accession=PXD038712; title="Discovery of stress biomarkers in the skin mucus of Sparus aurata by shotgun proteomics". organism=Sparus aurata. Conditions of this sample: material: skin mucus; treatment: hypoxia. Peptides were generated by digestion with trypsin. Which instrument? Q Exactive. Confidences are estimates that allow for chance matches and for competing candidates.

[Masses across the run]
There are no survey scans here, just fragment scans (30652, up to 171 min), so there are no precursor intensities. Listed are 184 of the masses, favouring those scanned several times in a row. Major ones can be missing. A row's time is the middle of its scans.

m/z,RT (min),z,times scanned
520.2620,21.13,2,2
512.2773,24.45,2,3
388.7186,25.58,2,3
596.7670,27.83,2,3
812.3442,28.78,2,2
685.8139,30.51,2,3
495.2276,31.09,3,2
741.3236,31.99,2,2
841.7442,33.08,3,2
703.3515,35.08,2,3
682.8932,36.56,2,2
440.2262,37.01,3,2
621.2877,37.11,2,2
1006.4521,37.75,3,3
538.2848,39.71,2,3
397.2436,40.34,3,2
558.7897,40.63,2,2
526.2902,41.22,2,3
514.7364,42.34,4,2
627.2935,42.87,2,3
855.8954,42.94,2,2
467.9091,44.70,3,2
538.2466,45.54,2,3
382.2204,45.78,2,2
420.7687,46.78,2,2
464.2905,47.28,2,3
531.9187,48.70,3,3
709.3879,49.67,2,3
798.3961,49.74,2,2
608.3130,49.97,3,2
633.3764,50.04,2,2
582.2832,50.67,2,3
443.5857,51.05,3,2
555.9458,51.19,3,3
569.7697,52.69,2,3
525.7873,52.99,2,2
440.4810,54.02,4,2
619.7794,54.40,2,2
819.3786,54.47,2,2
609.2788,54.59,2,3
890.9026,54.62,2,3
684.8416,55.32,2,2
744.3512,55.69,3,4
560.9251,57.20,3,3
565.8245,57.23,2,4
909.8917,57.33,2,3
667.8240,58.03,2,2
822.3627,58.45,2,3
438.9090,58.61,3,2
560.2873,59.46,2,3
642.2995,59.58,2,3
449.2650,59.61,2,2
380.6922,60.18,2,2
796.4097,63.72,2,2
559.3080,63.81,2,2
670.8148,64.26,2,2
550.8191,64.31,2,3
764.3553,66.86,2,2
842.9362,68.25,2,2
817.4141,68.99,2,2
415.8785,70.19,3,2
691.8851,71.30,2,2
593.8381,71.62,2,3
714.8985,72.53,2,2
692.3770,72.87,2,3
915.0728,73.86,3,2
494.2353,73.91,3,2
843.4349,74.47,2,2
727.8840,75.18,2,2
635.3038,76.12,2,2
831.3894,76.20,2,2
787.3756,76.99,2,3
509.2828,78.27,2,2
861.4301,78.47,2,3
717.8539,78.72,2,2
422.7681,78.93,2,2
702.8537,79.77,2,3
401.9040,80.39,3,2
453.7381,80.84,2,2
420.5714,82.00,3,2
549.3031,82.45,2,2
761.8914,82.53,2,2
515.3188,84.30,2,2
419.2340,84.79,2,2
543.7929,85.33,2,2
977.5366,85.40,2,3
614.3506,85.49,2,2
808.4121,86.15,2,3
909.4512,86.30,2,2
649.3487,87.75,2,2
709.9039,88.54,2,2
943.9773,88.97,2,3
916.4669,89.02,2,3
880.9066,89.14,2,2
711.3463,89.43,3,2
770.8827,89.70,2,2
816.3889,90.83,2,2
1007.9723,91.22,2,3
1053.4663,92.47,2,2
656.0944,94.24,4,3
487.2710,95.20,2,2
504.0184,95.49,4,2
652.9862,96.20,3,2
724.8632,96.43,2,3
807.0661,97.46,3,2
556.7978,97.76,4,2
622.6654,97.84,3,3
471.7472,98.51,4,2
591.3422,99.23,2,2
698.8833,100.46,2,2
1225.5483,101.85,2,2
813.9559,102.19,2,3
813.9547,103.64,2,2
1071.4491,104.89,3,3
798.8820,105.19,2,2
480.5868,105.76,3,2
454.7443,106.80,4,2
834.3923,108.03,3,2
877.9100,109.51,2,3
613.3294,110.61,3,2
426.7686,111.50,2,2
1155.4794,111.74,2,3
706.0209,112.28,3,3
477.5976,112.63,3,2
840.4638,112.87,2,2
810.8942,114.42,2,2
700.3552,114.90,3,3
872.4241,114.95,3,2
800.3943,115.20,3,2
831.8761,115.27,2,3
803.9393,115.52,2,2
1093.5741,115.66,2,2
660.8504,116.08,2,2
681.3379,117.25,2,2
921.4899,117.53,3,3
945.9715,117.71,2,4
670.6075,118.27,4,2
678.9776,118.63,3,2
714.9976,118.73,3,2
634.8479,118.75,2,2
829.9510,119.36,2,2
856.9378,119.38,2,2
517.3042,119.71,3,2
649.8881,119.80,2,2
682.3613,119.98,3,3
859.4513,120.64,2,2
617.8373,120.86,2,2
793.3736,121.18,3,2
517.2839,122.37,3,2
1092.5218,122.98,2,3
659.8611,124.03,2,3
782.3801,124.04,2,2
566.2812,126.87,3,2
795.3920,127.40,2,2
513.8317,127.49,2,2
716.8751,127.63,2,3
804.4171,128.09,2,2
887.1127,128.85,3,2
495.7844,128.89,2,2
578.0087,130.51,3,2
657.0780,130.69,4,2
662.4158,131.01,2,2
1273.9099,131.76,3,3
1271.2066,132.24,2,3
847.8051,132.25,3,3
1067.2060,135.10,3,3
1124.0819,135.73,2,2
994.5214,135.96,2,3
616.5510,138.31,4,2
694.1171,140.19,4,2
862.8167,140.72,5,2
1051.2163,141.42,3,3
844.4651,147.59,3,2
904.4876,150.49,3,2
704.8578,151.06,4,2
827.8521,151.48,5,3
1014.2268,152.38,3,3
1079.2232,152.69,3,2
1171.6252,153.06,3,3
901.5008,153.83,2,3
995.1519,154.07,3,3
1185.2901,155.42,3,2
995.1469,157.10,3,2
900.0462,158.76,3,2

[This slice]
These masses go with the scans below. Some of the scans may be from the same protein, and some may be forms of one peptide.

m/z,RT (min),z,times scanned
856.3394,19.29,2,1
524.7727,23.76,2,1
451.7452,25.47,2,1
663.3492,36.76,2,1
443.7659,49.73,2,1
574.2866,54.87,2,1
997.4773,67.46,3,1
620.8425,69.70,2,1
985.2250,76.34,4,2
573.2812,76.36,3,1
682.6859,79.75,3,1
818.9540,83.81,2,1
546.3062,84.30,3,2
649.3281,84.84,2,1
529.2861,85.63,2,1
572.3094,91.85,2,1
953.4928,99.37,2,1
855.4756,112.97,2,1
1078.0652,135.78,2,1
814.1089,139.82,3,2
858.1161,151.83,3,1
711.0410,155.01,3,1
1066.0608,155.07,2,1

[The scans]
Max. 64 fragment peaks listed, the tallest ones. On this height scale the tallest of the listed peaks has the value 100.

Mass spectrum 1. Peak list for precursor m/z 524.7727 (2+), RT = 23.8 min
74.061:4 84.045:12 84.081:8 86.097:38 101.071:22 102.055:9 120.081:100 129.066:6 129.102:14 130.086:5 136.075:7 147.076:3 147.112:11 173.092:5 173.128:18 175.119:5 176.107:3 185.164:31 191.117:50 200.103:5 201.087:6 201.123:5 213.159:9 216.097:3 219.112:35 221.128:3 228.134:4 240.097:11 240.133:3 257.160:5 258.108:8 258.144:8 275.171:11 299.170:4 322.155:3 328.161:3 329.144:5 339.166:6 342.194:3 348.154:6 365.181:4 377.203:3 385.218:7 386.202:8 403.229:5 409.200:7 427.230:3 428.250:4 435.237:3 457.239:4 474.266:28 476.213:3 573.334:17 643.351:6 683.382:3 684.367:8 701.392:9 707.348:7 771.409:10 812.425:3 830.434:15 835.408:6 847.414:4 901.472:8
Leading candidate: FAEQVAQQK
Probability correct: 0.99
Other contenders: -
Matched peaks: [(84.045, "immonium E-H2O"), (84.081, "immonium K-NH3"), (101.071, "immonium Q"), (102.055, "immonium E"), (120.081, "immonium F"), (129.102, "y(1)-H2O+"), (130.086, "y(1)-NH3+"), (147.112, "y(1)+"), (173.092, "AE-CO internal"), (191.117, "a(2)+"), (200.103, "AQ internal"), (201.087, "AE internal"), (219.112, "b(2)+"), (228.134, "QV internal"), (240.097, "EQ-H2O internal"), (257.160, "y(2)-H2O+"), (258.108, "EQ internal"), (258.144, "y(2)-NH3+"), (275.171, "y(2)+"), (299.170, "QVA internal"), (328.161, "AQQ internal"), (329.144, "AEQ internal"), (348.154, "b(3)+"), (385.218, "y(3)-H2O+"), (386.202, "y(3)-NH3+"), (403.229, "y(3)+"), (427.230, "QVAQ internal"), (457.239, "y(4)-NH3+"), (474.266, "y(4)+"), (476.213, "b(4)+"), (573.334, "y(5)+"), (684.367, "y(6)-NH3+"), (701.392, "y(6)+"), (812.425, "y(7)-H2O+"), (830.434, "y(7)+"), (901.472, "y(8)+")]
Probable second peptide in the scan: IVQSNAIM[Oxidation]R, 2+, precursor 524.28. Ions: y(1)+ 175.119, b(2)+ 213.159, y(2)+ 322.155, b(4)+ 428.250, y(3)+ 435.237, y(6)+ 707.348, y(7)+ 835.408

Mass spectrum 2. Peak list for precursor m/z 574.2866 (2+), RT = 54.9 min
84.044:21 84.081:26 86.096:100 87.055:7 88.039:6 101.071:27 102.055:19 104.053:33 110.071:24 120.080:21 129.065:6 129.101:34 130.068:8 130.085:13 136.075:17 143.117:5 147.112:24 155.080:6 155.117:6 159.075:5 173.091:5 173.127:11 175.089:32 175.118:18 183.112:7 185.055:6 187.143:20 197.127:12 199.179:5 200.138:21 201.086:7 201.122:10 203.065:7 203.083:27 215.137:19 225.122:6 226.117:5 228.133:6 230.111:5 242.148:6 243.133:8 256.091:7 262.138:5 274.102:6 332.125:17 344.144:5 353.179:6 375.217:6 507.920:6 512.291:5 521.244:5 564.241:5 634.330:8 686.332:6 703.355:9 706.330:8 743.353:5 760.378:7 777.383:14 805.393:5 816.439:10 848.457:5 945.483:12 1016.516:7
Leading candidate: MAEIQAELDK
Probability correct: 0.99
Other contenders: -
Matched peaks: [(84.044, "immonium E-H2O"), (84.081, "immonium K-NH3"), (86.096, "immonium L/I"), (88.039, "immonium D"), (101.071, "immonium Q"), (102.055, "immonium E"), (104.053, "immonium M"), (129.101, "y(1)-H2O+"), (130.085, "y(1)-NH3+"), (147.112, "y(1)+"), (175.089, "a(2)+"), (203.083, "b(2)+"), (262.138, "y(2)+"), (332.125, "b(3)+"), (375.217, "y(3)+"), (686.332, "y(6)-NH3+"), (703.355, "y(6)+"), (816.439, "y(7)+"), (945.483, "y(8)+"), (1016.516, "y(9)+")]

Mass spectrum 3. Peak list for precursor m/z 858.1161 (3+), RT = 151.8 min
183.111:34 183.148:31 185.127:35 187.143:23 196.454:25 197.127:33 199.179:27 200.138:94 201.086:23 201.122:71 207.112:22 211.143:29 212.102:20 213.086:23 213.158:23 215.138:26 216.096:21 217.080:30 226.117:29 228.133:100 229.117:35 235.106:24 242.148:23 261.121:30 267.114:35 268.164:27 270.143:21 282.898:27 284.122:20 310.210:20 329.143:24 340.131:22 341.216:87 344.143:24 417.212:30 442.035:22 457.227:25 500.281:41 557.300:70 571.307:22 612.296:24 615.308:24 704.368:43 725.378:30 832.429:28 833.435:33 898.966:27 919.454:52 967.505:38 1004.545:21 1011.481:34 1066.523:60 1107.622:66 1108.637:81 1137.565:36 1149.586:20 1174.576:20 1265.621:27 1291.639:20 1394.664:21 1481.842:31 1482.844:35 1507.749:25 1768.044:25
Leading candidate: NLLPAVTNELLEQAFSQFGPVER
Probability correct: 0.99
Other contenders: -
Matched peaks: [(200.138, "a(2)+"), (228.133, "b(2)+"), (268.164, "PAV internal"), (329.143, "EQA internal"), (341.216, "b(3)+"), (500.281, "y(4)+"), (557.300, "y(5)+"), (612.296, "PAVTNE internal"), (704.368, "y(6)+"), (832.429, "y(7)+"), (919.454, "y(8)+"), (1066.523, "y(9)+"), (1137.565, "y(10)+"), (1265.621, "y(11)+"), (1394.664, "y(12)+"), (1507.749, "y(13)+")]

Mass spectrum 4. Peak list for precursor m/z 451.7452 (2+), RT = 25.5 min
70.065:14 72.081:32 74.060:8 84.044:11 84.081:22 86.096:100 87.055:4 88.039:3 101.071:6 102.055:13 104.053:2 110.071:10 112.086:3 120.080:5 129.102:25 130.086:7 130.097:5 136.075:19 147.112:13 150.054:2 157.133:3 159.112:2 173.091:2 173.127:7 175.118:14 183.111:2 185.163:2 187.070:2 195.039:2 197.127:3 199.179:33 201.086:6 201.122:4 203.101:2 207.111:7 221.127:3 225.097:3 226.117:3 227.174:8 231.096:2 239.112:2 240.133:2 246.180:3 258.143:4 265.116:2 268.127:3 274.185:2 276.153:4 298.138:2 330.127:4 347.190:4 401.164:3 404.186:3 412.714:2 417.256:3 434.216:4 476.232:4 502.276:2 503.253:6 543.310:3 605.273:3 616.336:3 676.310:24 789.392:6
Leading candidate: LLAEEAEK
Probability correct: 0.99
Other contenders: -
Matched peaks: [(84.044, "immonium E-H2O"), (84.081, "immonium K-NH3"), (86.096, "immonium L/I"), (102.055, "immonium E"), (129.102, "y(1)-H2O+"), (130.086, "y(1)-NH3+"), (147.112, "y(1)+"), (173.091, "AE-CO internal"), (199.179, "a(2)+"), (201.086, "AE internal"), (227.174, "b(2)+"), (258.143, "y(2)-H2O+"), (276.153, "y(2)+"), (330.127, "AEE internal"), (347.190, "y(3)+"), (401.164, "AEEA internal"), (476.232, "y(4)+"), (605.273, "y(5)+"), (676.310, "y(6)+"), (789.392, "y(7)+")]

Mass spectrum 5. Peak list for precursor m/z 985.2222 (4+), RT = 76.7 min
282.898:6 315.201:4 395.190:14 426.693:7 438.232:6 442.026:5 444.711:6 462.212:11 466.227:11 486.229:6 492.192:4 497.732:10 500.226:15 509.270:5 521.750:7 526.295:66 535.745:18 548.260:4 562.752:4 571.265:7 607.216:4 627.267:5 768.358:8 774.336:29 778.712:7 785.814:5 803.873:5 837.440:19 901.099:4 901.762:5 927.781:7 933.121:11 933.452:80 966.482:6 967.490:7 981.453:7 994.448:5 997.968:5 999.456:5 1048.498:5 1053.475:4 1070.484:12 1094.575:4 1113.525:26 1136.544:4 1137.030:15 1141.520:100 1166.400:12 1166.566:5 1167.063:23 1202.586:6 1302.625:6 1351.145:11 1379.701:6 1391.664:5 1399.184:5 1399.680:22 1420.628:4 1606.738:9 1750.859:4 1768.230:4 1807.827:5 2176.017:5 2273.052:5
Leading candidate: FPEREDPQAAPPAEAPIQENGEANGEVKEPVDPNAPK
Probability correct: 0.90
Other contenders: -
Matched peaks: [(315.201, "y(3)+"), (395.190, "PPAE internal"), (466.227, "PPAEA internal"), (500.226, "b(8)++"), (509.270, "y(5)-NH3+"), (526.295, "y(5)+"), (535.745, "b(9)++"), (562.752, "b(10)-NH3++"), (571.265, "b(10)++"), (627.267, "PERED internal"), (768.358, "b(14)++"), (774.336, "b(6)+"), (803.873, "b(15)++"), (837.440, "y(8)+"), (933.121, "y(27)+++"), (966.482, "y(9)+"), (967.490, "y(9)+ 13C"), (1070.484, "b(9)+"), (1094.575, "y(10)+"), (1113.525, "a(10)+"), (1141.520, "b(10)+"), (1166.566, "y(22)++"), (1379.701, "y(13)+"), (1399.184, "y(27)++"), (1606.738, "b(15)+"), (1750.859, "y(17)+")]

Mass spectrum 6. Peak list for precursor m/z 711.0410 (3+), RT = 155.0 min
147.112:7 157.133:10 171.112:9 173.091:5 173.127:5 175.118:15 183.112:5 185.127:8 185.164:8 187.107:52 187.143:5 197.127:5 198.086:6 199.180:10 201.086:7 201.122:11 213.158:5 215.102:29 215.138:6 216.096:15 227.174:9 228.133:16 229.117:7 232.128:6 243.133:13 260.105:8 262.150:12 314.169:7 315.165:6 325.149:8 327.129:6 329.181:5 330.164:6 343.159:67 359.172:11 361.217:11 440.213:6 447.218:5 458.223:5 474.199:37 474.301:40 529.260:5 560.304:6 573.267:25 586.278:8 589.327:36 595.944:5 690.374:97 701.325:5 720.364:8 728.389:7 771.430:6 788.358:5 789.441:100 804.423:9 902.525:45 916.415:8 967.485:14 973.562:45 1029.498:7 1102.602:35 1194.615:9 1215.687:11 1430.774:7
Leading candidate: DVQMVQSQIEAIVTDLVSR
Probability correct: 0.99
Other contenders: -
Matched peaks: [(157.133, "AI-CO internal"), (173.091, "EA-CO internal"), (173.127, "VT-CO internal"), (175.118, "y(1)+"), (183.112, "VT-H2O internal"), (185.127, "AI internal"), (185.164, "IV-CO internal"), (187.107, "a(2)+"), (198.086, "QS-H2O internal"), (201.086, "EA internal"), (201.122, "VT internal"), (213.158, "IV internal"), (215.102, "b(2)+"), (215.138, "IE-CO internal"), (216.096, "QS internal"), (228.133, "VQ internal"), (229.117, "DL internal"), (243.133, "IE internal"), (260.105, "QM internal"), (262.150, "y(2)+"), (314.169, "IEA internal"), (315.165, "a(3)+"), (325.149, "b(3)-H2O+"), (329.181, "SQI internal"), (330.164, "TDL internal"), (343.159, "b(3)+"), (359.172, "VQM internal"), (361.217, "y(3)+"), (458.223, "SQIE internal"), (474.199, "b(4)+"), (474.301, "y(4)+"), (573.267, "b(5)+"), (589.327, "y(5)+"), (690.374, "y(6)+"), (701.325, "b(6)+"), (771.430, "y(7)-H2O+"), (788.358, "b(7)+"), (789.441, "y(7)+"), (902.525, "y(8)+"), (916.415, "b(8)+"), (973.562, "y(9)+"), (1029.498, "b(9)+"), (1102.602, "y(10)+"), (1215.687, "y(11)+"), (1430.774, "y(13)+")]

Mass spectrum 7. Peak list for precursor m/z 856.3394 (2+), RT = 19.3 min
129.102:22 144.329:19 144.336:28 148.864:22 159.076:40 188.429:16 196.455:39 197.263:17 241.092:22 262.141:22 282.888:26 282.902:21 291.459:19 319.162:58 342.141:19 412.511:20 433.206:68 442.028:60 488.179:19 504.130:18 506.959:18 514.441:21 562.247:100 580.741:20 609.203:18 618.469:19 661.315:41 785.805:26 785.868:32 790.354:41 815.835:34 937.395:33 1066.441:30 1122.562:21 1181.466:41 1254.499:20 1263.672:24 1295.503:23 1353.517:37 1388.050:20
Leading candidate: TGSNGNDEM[Oxidation]EVENGDK
Probability correct: 0.99
Other contenders: -
Matched peaks: [(129.102, "y(1)-H2O+"), (159.076, "b(2)+"), (262.141, "y(2)+"), (319.162, "y(3)+"), (342.141, "b(4)-H2O+"), (433.206, "y(4)+"), (562.247, "y(5)+"), (661.315, "y(6)+"), (790.354, "y(7)+"), (937.395, "y(8)+"), (1066.441, "y(9)+"), (1181.466, "y(10)+"), (1295.503, "y(11)+")]

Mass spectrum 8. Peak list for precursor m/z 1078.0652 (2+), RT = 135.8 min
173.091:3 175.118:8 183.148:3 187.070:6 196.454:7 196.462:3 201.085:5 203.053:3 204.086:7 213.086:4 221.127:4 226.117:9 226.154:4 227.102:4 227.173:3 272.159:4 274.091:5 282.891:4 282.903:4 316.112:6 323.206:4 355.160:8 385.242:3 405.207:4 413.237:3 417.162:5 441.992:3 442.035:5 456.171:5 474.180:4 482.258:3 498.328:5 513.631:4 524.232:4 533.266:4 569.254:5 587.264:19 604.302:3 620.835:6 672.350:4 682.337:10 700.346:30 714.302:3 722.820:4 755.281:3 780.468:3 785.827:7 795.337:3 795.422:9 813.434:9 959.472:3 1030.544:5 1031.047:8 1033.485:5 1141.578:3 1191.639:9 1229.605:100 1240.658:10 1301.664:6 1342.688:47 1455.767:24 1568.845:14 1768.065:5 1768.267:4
Leading candidate: DAETGLLILPVTEQAAQTER
Probability correct: 0.99
Other contenders: -
Matched peaks: [(173.091, "AE-CO internal"), (175.118, "y(1)+"), (187.070, "b(2)+"), (201.085, "AE internal"), (227.173, "LL internal"), (272.159, "TGL internal"), (316.112, "b(3)+"), (385.242, "TGLL internal"), (405.207, "y(3)+"), (417.162, "b(4)+"), (456.171, "b(5)-H2O+"), (474.180, "b(5)+"), (533.266, "y(4)+"), (569.254, "b(6)-H2O+"), (587.264, "b(6)+"), (604.302, "y(5)+"), (672.350, "a(7)+"), (682.337, "b(7)-H2O+"), (700.346, "b(7)+"), (795.422, "b(8)-H2O+"), (813.434, "b(8)+"), (1033.485, "y(9)+"), (1229.605, "y(11)+"), (1342.688, "y(12)+"), (1455.767, "y(13)+"), (1568.845, "y(14)+")]

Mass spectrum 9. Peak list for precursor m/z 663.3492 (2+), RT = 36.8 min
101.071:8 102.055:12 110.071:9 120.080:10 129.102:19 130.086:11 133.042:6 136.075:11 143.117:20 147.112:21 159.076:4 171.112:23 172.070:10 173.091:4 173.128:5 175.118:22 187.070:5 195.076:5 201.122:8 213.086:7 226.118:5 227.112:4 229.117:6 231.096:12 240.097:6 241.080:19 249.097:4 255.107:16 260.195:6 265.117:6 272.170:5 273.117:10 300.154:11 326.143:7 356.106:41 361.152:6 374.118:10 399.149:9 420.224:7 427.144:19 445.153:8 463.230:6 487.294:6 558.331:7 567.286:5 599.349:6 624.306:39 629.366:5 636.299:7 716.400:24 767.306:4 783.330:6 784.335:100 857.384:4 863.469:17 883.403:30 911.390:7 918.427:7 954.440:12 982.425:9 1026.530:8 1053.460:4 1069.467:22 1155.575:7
Leading candidate: AVEYFSAASKPR
Probability correct: 0.99
Other contenders: -
Matched peaks: [(102.055, "immonium E"), (120.080, "immonium F"), (136.075, "immonium Y"), (143.117, "a(2)+"), (171.112, "b(2)+"), (175.118, "y(1)+"), (272.170, "y(2)+"), (300.154, "b(3)+"), (487.294, "y(4)+"), (558.331, "y(5)+"), (567.286, "b(11)-H2O++"), (629.366, "y(6)+"), (716.400, "y(7)+"), (863.469, "y(8)+"), (1026.530, "y(9)+"), (1155.575, "y(10)+")]

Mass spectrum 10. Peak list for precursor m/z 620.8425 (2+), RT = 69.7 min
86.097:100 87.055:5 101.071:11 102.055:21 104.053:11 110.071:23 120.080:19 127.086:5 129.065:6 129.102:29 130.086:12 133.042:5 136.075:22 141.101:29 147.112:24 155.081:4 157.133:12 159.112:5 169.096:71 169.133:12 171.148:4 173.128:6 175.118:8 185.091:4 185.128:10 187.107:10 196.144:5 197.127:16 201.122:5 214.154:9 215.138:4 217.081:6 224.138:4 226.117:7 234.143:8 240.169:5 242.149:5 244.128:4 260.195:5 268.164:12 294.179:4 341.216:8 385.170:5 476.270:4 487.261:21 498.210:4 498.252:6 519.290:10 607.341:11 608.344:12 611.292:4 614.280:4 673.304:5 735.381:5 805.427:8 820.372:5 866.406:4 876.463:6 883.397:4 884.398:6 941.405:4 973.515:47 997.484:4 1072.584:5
Leading candidate: APVPASELLESK
Probability correct: 0.99
Other contenders: -
Matched peaks: [(86.097, "immonium L/I"), (102.055, "immonium E"), (129.102, "y(1)-H2O+"), (130.086, "y(1)-NH3+"), (141.101, "a(2)+"), (147.112, "y(1)+"), (169.096, "b(2)+"), (169.133, "PV-CO internal"), (197.127, "PV internal"), (217.081, "SE internal"), (234.143, "y(2)+"), (240.169, "a(3)+"), (268.164, "b(3)+"), (294.179, "PVP internal"), (385.170, "PASE internal"), (476.270, "y(4)+"), (487.261, "y(9)++"), (498.252, "PASEL internal"), (805.427, "y(7)+"), (876.463, "y(8)+"), (973.515, "y(9)+"), (1072.584, "y(10)+")]

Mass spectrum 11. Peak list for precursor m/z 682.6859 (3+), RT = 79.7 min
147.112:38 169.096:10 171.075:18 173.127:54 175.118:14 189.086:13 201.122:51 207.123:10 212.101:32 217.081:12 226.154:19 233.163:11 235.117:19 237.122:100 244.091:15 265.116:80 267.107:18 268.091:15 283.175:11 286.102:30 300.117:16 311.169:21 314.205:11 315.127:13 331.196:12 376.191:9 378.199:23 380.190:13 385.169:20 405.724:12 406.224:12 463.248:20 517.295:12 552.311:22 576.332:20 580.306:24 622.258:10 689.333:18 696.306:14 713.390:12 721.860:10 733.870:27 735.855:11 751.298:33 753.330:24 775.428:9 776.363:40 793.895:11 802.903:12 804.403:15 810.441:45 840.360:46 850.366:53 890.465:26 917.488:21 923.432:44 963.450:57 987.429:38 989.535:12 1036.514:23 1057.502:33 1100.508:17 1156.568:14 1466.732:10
Leading candidate: SLIEHPNVVSC[Carbamidomethyl]PHLGASTK
Probability correct: 0.99
Other contenders: -
Matched peaks: [(147.112, "y(1)+"), (173.127, "a(2)+"), (201.122, "b(2)+"), (311.169, "PNV internal"), (314.205, "b(3)+"), (380.190, "IEH internal"), (405.724, "y(8)++"), (406.224, "y(4)+"), (463.248, "y(5)+"), (552.311, "a(5)+"), (576.332, "y(6)+"), (580.306, "b(5)+"), (713.390, "y(7)+"), (733.870, "y(14)++"), (735.855, "b(13)++"), (810.441, "y(8)+"), (890.465, "b(8)+"), (989.535, "b(9)+"), (1057.502, "y(10)+"), (1156.568, "y(11)+"), (1466.732, "y(14)+")]
Probable second peptide in the scan: DTSVIVEMDNSR, 2+, precursor 683.32. Ions: y(1)+ 175.118, b(2)+ 217.081, y(3)+ 376.191, y(5)+ 622.258, y(6)+ 751.298, y(7)+ 850.366, y(8)+ 963.450

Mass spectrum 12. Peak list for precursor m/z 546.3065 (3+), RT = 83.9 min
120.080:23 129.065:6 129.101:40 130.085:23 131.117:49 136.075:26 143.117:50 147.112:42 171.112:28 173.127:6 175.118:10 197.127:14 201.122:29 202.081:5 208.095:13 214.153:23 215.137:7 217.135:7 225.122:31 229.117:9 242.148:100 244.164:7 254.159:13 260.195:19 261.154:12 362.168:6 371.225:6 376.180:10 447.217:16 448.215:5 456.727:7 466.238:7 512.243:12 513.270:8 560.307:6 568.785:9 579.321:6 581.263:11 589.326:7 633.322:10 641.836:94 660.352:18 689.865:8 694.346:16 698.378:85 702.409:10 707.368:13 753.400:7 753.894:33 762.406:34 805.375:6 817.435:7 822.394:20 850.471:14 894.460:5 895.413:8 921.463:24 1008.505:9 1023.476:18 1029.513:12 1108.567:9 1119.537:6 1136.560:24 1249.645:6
Leading candidate: IQIPRPDDLSNQIK
Probability correct: 0.99
Other contenders: -
Matched peaks: [(129.101, "y(1)-H2O+"), (130.085, "y(1)-NH3+"), (147.112, "y(1)+"), (173.127, "LS-CO internal"), (201.122, "LS internal"), (202.081, "SN internal"), (214.153, "a(2)+"), (225.122, "b(2)-NH3+"), (229.117, "DL internal"), (242.148, "b(2)+"), (254.159, "PR internal"), (260.195, "y(2)+"), (371.225, "y(3)-NH3+"), (466.238, "PRPD internal"), (581.263, "PRPDD internal"), (589.326, "y(5)+"), (633.322, "y(11)-NH3++"), (641.836, "y(11)++"), (689.865, "y(12)-NH3++"), (694.346, "PRPDDL internal"), (698.378, "y(12)++"), (702.409, "y(6)+"), (753.400, "y(13)-H2O++"), (753.894, "y(13)-NH3++"), (762.406, "y(13)++"), (817.435, "y(7)+"), (1029.513, "y(9)+"), (1249.645, "b(11)+")]

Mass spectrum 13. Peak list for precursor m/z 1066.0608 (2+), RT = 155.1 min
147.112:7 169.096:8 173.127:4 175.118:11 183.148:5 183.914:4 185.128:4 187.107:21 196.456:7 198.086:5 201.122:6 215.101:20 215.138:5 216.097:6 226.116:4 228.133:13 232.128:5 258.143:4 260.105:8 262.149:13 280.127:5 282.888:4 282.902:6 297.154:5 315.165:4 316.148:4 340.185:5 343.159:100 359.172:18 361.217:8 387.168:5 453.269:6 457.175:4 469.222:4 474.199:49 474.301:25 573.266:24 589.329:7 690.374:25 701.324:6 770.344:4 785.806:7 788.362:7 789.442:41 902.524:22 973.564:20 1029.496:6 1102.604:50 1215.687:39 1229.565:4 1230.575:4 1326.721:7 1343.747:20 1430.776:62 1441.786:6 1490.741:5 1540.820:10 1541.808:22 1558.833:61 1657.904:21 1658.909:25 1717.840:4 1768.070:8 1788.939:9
The same neutral mass as scan 6, in a different charge state and at about the same time. Shared peaks include scan 6's y(5)+, y(6)+, y(7)+, y(8)+, y(9)+, y(10)+, y(11)+ and y(13)+.
Leading candidate: DVQMVQSQIEAIVTDLVSR
Probability correct: 0.99
Other contenders: -
Matched peaks: [(173.127, "VT-CO internal"), (175.118, "y(1)+"), (185.128, "AI internal"), (187.107, "a(2)+"), (198.086, "QS-H2O internal"), (201.122, "VT internal"), (215.101, "b(2)+"), (216.097, "QS internal"), (228.133, "VQ internal"), (260.105, "QM internal"), (262.149, "y(2)+"), (315.165, "a(3)+"), (316.148, "VTD internal"), (343.159, "b(3)+"), (359.172, "VQM internal"), (361.217, "y(3)+"), (457.175, "b(4)-NH3+"), (474.199, "b(4)+"), (474.301, "y(4)+"), (573.266, "b(5)+"), (589.329, "y(5)+"), (690.374, "y(6)+"), (701.324, "b(6)+"), (770.344, "b(7)-H2O+"), (788.362, "b(7)+"), (789.442, "y(7)+"), (902.524, "y(8)+"), (973.564, "y(9)+"), (1029.496, "b(9)+"), (1102.604, "y(10)+"), (1215.687, "y(11)+"), (1229.565, "b(11)+"), (1230.575, "b(11)+ 13C"), (1326.721, "y(12)-NH3+"), (1343.747, "y(12)+"), (1430.776, "y(13)+"), (1540.820, "y(14)-H2O+"), (1541.808, "y(14)-NH3+"), (1558.833, "y(14)+"), (1657.904, "y(15)+"), (1658.909, "y(15)+ 13C"), (1788.939, "y(16)+")]

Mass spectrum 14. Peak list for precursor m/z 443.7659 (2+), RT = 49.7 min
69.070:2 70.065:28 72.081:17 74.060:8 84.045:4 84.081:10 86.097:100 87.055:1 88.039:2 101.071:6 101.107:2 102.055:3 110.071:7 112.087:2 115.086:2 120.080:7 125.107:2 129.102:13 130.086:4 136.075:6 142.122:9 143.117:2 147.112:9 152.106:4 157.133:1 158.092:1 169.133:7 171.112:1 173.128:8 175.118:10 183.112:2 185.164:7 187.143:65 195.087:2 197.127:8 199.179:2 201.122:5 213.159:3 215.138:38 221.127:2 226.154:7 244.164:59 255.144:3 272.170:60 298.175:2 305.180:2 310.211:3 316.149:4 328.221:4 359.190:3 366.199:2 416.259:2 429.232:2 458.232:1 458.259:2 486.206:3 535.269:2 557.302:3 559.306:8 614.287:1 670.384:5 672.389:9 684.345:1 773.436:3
Leading candidate: LTITVDPK
Probability correct: 0.99
Other contenders: -
Matched peaks: [(70.065, "immonium P"), (72.081, "immonium V"), (74.060, "immonium T"), (84.081, "immonium K-NH3"), (86.097, "immonium L/I"), (88.039, "immonium D"), (101.107, "immonium K"), (129.102, "y(1)-H2O+"), (130.086, "y(1)-NH3+"), (147.112, "y(1)+"), (173.128, "TV-CO internal"), (183.112, "TV-H2O internal"), (187.143, "a(2)+"), (197.127, "b(2)-H2O+"), (201.122, "TV internal"), (215.138, "b(2)+"), (226.154, "y(2)-H2O+"), (244.164, "y(2)+"), (310.211, "b(3)-H2O+"), (316.149, "TVD internal"), (328.221, "b(3)+"), (359.190, "y(3)+"), (429.232, "ITVD internal"), (458.259, "y(4)+"), (559.306, "y(5)+"), (672.389, "y(6)+"), (773.436, "y(7)+")]

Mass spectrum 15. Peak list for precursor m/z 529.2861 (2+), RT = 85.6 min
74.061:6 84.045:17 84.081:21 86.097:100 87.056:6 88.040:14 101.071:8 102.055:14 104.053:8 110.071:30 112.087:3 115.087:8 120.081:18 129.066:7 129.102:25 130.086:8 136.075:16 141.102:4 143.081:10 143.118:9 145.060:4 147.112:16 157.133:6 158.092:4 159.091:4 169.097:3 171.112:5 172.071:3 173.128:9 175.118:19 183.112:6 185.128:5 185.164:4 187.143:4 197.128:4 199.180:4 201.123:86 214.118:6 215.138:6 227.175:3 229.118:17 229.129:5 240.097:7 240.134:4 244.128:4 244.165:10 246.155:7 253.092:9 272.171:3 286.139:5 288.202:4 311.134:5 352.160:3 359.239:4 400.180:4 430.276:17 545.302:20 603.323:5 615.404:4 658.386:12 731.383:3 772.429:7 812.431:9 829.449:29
Leading candidate: DLGNLDAIAR
Probability correct: 0.99
Other contenders: -
Matched peaks: [(86.097, "immonium L/I"), (87.056, "immonium N"), (88.040, "a(1)+"), (112.087, "immonium R-NH3"), (143.118, "LG-CO internal"), (157.133, "AI-CO internal"), (158.092, "y(1)-NH3+"), (171.112, "LG internal"), (172.071, "GN internal"), (175.118, "y(1)+"), (185.128, "AI internal"), (201.123, "a(2)+"), (229.118, "b(2)+"), (229.129, "y(2)-NH3+"), (246.155, "y(2)+"), (286.139, "b(3)+"), (359.239, "y(3)+"), (400.180, "b(4)+"), (430.276, "y(4)+"), (545.302, "y(5)+"), (658.386, "y(6)+"), (772.429, "y(7)+"), (812.431, "y(8)-NH3+"), (829.449, "y(8)+")]

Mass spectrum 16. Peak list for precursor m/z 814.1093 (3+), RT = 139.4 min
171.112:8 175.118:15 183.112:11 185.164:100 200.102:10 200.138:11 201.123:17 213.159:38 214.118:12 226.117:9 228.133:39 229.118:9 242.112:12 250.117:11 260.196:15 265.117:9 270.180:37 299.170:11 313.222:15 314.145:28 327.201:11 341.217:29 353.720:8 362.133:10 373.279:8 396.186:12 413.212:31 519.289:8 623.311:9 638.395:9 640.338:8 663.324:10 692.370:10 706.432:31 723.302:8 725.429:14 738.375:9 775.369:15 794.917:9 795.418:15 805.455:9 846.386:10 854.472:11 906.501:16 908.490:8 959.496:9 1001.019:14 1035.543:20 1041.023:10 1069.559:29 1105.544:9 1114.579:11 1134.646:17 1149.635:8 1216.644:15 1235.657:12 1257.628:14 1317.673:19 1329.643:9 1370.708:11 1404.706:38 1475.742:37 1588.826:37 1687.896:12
Leading candidate: LVGAVNAQVLASTFSQESHQLIK
Probability correct: 0.99
Other contenders: -
Matched peaks: [(171.112, "AV internal"), (185.164, "a(2)+"), (200.102, "AQ internal"), (200.138, "QV-CO internal"), (213.159, "b(2)+"), (214.118, "VN internal"), (228.133, "QV internal"), (260.196, "y(2)+"), (270.180, "b(3)+"), (299.170, "AQV internal"), (313.222, "a(4)+"), (314.145, "NAQ internal"), (327.201, "VGAV internal"), (341.217, "b(4)+"), (373.279, "y(3)+"), (413.212, "VNAQ internal"), (638.395, "y(5)+"), (725.429, "y(6)+"), (738.375, "y(13)++"), (794.917, "y(14)++"), (795.418, "y(14)++ 13C"), (854.472, "y(7)+"), (1001.019, "y(18)++"), (1069.559, "y(9)+"), (1114.579, "y(21)++"), (1317.673, "y(11)+"), (1404.706, "y(12)+"), (1475.742, "y(13)+"), (1588.826, "y(14)+"), (1687.896, "y(15)+")]

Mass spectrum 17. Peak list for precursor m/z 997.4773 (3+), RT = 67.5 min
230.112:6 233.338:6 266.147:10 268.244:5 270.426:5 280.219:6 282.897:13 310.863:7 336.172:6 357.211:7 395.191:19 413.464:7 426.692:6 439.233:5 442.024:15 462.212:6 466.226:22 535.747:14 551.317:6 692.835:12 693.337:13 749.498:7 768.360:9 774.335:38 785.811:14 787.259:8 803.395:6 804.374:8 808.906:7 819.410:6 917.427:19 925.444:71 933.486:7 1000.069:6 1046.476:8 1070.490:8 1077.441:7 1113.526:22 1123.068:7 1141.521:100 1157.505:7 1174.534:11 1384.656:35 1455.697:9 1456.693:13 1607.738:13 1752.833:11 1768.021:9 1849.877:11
Against scan 5, this peptide measures about 947.45 Da lighter. Shared peaks include that scan's b(6)+, b(9)+, b(9)++, b(10)+ and b(14)++. Moved by the same mass, divided by the ion's charge: scan 5's y(17)+ to 803.395 (y(8)+ here), y(22)++ to 692.835 (y(13)++ here), y(27)++ to 925.444 (y(18)++ here).
Leading candidate: FPEREDPQAAPPAEAPIQENGEANGEVK
Probability correct: 0.90
Other contenders: -
Matched peaks: [(266.147, "APP internal"), (357.211, "y(3)-H2O+"), (395.191, "PPAE internal"), (466.226, "PPAEA internal"), (535.747, "b(9)++"), (692.835, "y(13)++"), (693.337, "y(13)++ 13C"), (768.360, "b(14)++"), (774.335, "b(6)+"), (803.395, "y(8)+"), (917.427, "y(9)+"), (925.444, "y(18)++"), (1046.476, "y(10)+"), (1070.490, "b(9)+"), (1113.526, "a(10)+"), (1141.521, "b(10)+"), (1157.505, "y(11)-NH3+"), (1174.534, "y(11)+"), (1384.656, "y(13)+"), (1455.697, "y(14)+"), (1456.693, "y(14)+ 13C"), (1752.833, "y(17)+"), (1849.877, "y(18)+")]

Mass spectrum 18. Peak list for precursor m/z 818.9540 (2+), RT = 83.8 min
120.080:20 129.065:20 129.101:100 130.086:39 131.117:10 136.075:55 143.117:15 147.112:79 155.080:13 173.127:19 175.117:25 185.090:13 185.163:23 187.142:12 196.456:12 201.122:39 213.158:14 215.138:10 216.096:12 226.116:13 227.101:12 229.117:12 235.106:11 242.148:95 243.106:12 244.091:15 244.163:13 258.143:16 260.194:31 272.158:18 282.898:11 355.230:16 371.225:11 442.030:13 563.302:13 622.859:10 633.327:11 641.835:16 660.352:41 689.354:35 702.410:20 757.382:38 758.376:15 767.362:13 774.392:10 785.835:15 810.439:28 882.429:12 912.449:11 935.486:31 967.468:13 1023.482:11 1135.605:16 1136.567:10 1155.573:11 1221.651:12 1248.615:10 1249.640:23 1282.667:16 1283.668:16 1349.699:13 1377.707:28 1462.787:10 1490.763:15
The same neutral mass as scan 12, in a different charge state and at about the same time. Shared peaks include scan 12's b(2)+, b(11)+, y(1)+, y(2)+, y(6)+ and y(11)++.
Leading candidate: IQIPRPDDLSNQIK
Probability correct: 0.99
Other contenders: -
Matched peaks: [(129.101, "y(1)-H2O+"), (130.086, "y(1)-NH3+"), (147.112, "y(1)+"), (242.148, "b(2)+"), (260.194, "y(2)+"), (355.230, "b(3)+"), (371.225, "y(3)-NH3+"), (633.327, "y(11)-NH3++"), (641.835, "y(11)++"), (689.354, "b(12)++"), (702.410, "y(6)+"), (810.439, "precursor-NH3++"), (935.486, "b(8)+"), (1135.605, "b(10)+"), (1221.651, "a(11)+"), (1249.640, "b(11)+"), (1282.667, "y(11)+"), (1283.668, "y(11)+ 13C"), (1349.699, "a(12)+"), (1377.707, "b(12)+")]

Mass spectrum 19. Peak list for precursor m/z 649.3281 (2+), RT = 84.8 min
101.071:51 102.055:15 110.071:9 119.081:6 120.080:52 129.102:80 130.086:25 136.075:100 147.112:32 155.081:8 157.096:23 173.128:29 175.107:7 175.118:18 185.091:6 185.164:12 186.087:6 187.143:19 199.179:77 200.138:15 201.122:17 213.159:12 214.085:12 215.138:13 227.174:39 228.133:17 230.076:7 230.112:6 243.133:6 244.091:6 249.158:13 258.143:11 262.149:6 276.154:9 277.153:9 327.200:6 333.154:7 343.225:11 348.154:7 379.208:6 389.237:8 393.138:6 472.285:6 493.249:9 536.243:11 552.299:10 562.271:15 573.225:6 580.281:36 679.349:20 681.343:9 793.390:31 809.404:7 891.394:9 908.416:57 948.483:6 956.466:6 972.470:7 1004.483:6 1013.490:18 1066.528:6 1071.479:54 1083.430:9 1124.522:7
Leading candidate: GVQGFQEYLEK
Probability correct: 0.90
Other contenders: -
Matched peaks: [(101.071, "immonium Q"), (102.055, "immonium E"), (120.080, "immonium F"), (129.102, "a(2)+"), (130.086, "y(1)-NH3+"), (136.075, "immonium Y"), (147.112, "y(1)+"), (157.096, "b(2)+"), (258.143, "y(2)-H2O+"), (276.154, "y(2)+"), (333.154, "QGF internal"), (389.237, "y(3)+"), (552.299, "y(4)+"), (562.271, "y(9)-H2O++"), (681.343, "y(5)+"), (809.404, "y(6)+"), (891.394, "b(8)-H2O+"), (956.466, "y(7)+"), (1004.483, "b(9)-H2O+"), (1013.490, "y(8)+"), (1124.522, "y(9)-NH3+")]

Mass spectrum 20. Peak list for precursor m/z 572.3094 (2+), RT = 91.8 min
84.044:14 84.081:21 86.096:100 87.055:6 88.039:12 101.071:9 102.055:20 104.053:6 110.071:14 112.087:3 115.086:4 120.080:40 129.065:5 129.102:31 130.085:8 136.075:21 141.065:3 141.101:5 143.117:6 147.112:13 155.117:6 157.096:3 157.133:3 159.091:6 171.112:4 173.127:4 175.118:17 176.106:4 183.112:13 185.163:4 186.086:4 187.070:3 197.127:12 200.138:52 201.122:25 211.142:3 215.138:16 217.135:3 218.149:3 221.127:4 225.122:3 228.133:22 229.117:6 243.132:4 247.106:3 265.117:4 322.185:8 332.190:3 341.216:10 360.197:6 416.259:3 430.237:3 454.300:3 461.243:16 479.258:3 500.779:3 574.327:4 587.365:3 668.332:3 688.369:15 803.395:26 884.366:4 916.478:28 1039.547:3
Leading candidate: NLLDNITGQR
Probability correct: 0.99
Other contenders: -
Matched peaks: [(84.044, "immonium Q-NH3"), (86.096, "immonium L/I"), (87.055, "a(1)+"), (88.039, "immonium D"), (101.071, "immonium Q"), (112.087, "immonium R-NH3"), (175.118, "y(1)+"), (186.086, "GQ internal"), (197.127, "IT-H2O internal"), (200.138, "a(2)+"), (201.122, "LD-CO internal"), (215.138, "IT internal"), (228.133, "b(2)+"), (229.117, "LD internal"), (341.216, "b(3)+"), (360.197, "y(3)+"), (461.243, "y(4)+"), (574.327, "y(5)+"), (688.369, "y(6)+"), (803.395, "y(7)+"), (916.478, "y(8)+")]

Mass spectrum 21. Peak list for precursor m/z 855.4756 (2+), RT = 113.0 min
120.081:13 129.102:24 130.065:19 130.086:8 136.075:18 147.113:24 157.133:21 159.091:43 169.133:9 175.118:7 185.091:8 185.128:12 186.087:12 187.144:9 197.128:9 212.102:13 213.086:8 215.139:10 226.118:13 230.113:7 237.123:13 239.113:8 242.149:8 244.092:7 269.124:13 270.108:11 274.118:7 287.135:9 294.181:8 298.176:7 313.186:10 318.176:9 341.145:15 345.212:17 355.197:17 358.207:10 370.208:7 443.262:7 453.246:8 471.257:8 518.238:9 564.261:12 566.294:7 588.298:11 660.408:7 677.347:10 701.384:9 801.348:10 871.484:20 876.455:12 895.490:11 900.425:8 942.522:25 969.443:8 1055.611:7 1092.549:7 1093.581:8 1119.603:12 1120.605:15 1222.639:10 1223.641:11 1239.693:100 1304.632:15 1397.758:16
Leading candidate: ALQGTPSIAGLLNEPTK
Probability correct: 0.99
Other contenders: -
Matched peaks: [(129.102, "y(1)-H2O+"), (130.086, "y(1)-NH3+"), (147.113, "y(1)+"), (157.133, "a(2)+"), (185.128, "b(2)+"), (242.149, "IAG internal"), (269.124, "QGT-H2O internal"), (287.135, "QGT internal"), (298.176, "PSI internal"), (313.186, "b(3)+"), (341.145, "NEP internal"), (345.212, "y(3)+"), (370.208, "b(4)+"), (443.262, "a(5)+"), (453.246, "b(5)-H2O+"), (471.257, "b(5)+"), (588.298, "y(5)+"), (701.384, "y(6)+"), (871.484, "y(8)+"), (942.522, "y(9)+"), (1055.611, "y(10)+"), (1239.693, "y(12)+"), (1397.758, "y(14)+")]

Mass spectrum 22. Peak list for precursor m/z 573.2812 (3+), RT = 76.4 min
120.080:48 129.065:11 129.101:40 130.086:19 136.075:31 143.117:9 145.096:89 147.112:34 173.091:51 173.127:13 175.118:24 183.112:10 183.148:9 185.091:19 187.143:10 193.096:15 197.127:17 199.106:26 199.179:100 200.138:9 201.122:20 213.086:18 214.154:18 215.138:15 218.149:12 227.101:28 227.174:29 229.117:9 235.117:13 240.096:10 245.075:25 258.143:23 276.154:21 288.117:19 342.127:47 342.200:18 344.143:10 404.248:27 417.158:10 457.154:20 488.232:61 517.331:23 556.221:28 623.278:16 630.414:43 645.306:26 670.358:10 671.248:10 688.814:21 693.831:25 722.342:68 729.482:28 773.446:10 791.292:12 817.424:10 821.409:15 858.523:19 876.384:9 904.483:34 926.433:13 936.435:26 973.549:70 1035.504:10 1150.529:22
Leading candidate: LLDPEDVDVPHPDEK
Probability correct: 0.99
Other contenders: -
Matched peaks: [(129.101, "y(1)-H2O+"), (130.086, "y(1)-NH3+"), (147.112, "y(1)+"), (199.179, "a(2)+"), (227.174, "b(2)+"), (258.143, "y(2)-H2O+"), (276.154, "y(2)+"), (342.127, "DPE internal"), (342.200, "b(3)+"), (344.143, "EDV internal"), (457.154, "DPED internal"), (488.232, "y(4)+"), (556.221, "PEDVD internal"), (688.814, "y(12)++"), (722.342, "y(6)+"), (821.409, "y(7)+"), (936.435, "y(8)+"), (1035.504, "y(9)+"), (1150.529, "y(10)+")]
Probable second peptide in the scan: TADEVLISGIK, 2+, precursor 573.32. Ions: b(2)+ 173.091, b(3)+ 288.117, y(4)+ 404.248, b(4)+ 417.158, y(5)+ 517.331, y(6)+ 630.414, y(7)+ 729.482, y(8)+ 858.523, y(9)+ 973.549

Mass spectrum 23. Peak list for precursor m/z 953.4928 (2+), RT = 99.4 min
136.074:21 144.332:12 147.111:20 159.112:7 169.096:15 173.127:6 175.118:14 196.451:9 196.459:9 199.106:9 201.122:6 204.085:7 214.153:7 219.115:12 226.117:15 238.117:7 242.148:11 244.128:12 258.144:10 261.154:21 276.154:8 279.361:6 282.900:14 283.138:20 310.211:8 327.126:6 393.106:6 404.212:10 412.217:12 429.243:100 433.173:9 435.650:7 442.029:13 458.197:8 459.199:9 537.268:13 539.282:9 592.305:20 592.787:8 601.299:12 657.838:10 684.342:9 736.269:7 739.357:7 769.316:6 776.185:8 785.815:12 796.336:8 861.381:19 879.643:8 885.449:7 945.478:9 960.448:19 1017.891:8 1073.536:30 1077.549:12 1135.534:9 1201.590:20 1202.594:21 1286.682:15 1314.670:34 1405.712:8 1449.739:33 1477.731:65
Leading candidate: ARDDFQQVIQLYPANK
Probability correct: 0.99
Other contenders: -
Matched peaks: [(136.074, "immonium Y"), (147.111, "y(1)+"), (169.096, "PA internal"), (214.153, "IQ-CO internal"), (242.148, "IQ internal"), (244.128, "y(2)-NH3+"), (261.154, "y(2)+"), (283.138, "PAN internal"), (412.217, "y(4)-NH3+"), (429.243, "y(4)+"), (458.197, "b(4)+"), (537.268, "b(9)++"), (592.305, "y(5)+"), (592.787, "b(10)-NH3++"), (601.299, "b(10)++"), (657.838, "b(11)++"), (861.381, "b(7)+"), (960.448, "b(8)+"), (1073.536, "b(9)+"), (1201.590, "b(10)+"), (1202.594, "b(10)+ 13C"), (1286.682, "a(11)+"), (1314.670, "b(11)+"), (1449.739, "a(12)+"), (1477.731, "b(12)+")]

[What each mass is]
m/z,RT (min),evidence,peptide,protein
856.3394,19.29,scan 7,TGSNGNDEM[Oxidation]EVENGDK,FKBP4
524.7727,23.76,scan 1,FAEQVAQQK,pleca
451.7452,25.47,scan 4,LLAEEAEK,pleca
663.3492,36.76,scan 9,AVEYFSAASKPR,FAM120C
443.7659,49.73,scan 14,LTITVDPK,HDLBP
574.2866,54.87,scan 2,MAEIQAELDK,pleca
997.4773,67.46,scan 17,FPEREDPQAAPPAEAPIQENGEANGEVK,HDLBP
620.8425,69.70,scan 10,APVPASELLESK,pleca
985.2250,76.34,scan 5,FPEREDPQAAPPAEAPIQENGEANGEVKEPVDPNAPK,HDLBP
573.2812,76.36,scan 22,LLDPEDVDVPHPDEK,pleca
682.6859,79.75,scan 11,SLIEHPNVVSC[Carbamidomethyl]PHLGASTK,PHGDH
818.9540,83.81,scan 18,IQIPRPDDLSNQIK,HDLBP
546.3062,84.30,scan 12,IQIPRPDDLSNQIK,HDLBP
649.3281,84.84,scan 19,GVQGFQEYLEK,FAM120C
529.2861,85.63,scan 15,DLGNLDAIAR,FAM120C
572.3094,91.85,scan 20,NLLDNITGQR,pleca
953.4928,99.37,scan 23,ARDDFQQVIQLYPANK,FKBP4
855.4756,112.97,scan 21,ALQGTPSIAGLLNEPTK,pleca
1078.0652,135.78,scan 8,DAETGLLILPVTEQAAQTER,pleca
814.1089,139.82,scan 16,LVGAVNAQVLASTFSQESHQLIK,PHGDH
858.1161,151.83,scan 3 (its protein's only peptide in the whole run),NLLPAVTNELLEQAFSQFGPVER,pspc1 (rests on one peptide)
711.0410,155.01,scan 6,DVQMVQSQIEAIVTDLVSR,HDLBP
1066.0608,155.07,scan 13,DVQMVQSQIEAIVTDLVSR,HDLBP

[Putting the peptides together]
- Scans 1, 2, 4, 8, 10, 20, 21 and 22: 8 peptides of Plectin (pleca, A0A671YRC3). These scans cover residues 409-423, 1563-1572, 1901-1909, 2457-2464, 3076-3095, 3180-3191, 3220-3236 and 4501-4510 of its 4731 residues.
- Scans 5, 6, 12, 13, 14, 17 and 18: 5 peptides of Vigilin (HDLBP, A0A671VJ82). These scans cover residues 188-201, 420-438, 913-949 and 1058-1065 of its 1274 residues.
- Scans 7 and 23: 2 peptides of peptidylprolyl isomerase (FKBP4, A0A671VQE1). These scans cover residues 372-387 and 432-447 of its 455 residues.
- Scans 9, 15 and 19: 3 peptides of Family with sequence similarity 120 member C (FAM120C, A0A671VDP7). These scans cover residues 2-12, 309-318 and 338-349 of its 1039 residues.
- Scans 11 and 16: 2 peptides of D-3-phosphoglycerate dehydrogenase (PHGDH, A0A671YUI3). These scans cover residues 271-289 and 312-334 of its 528 residues.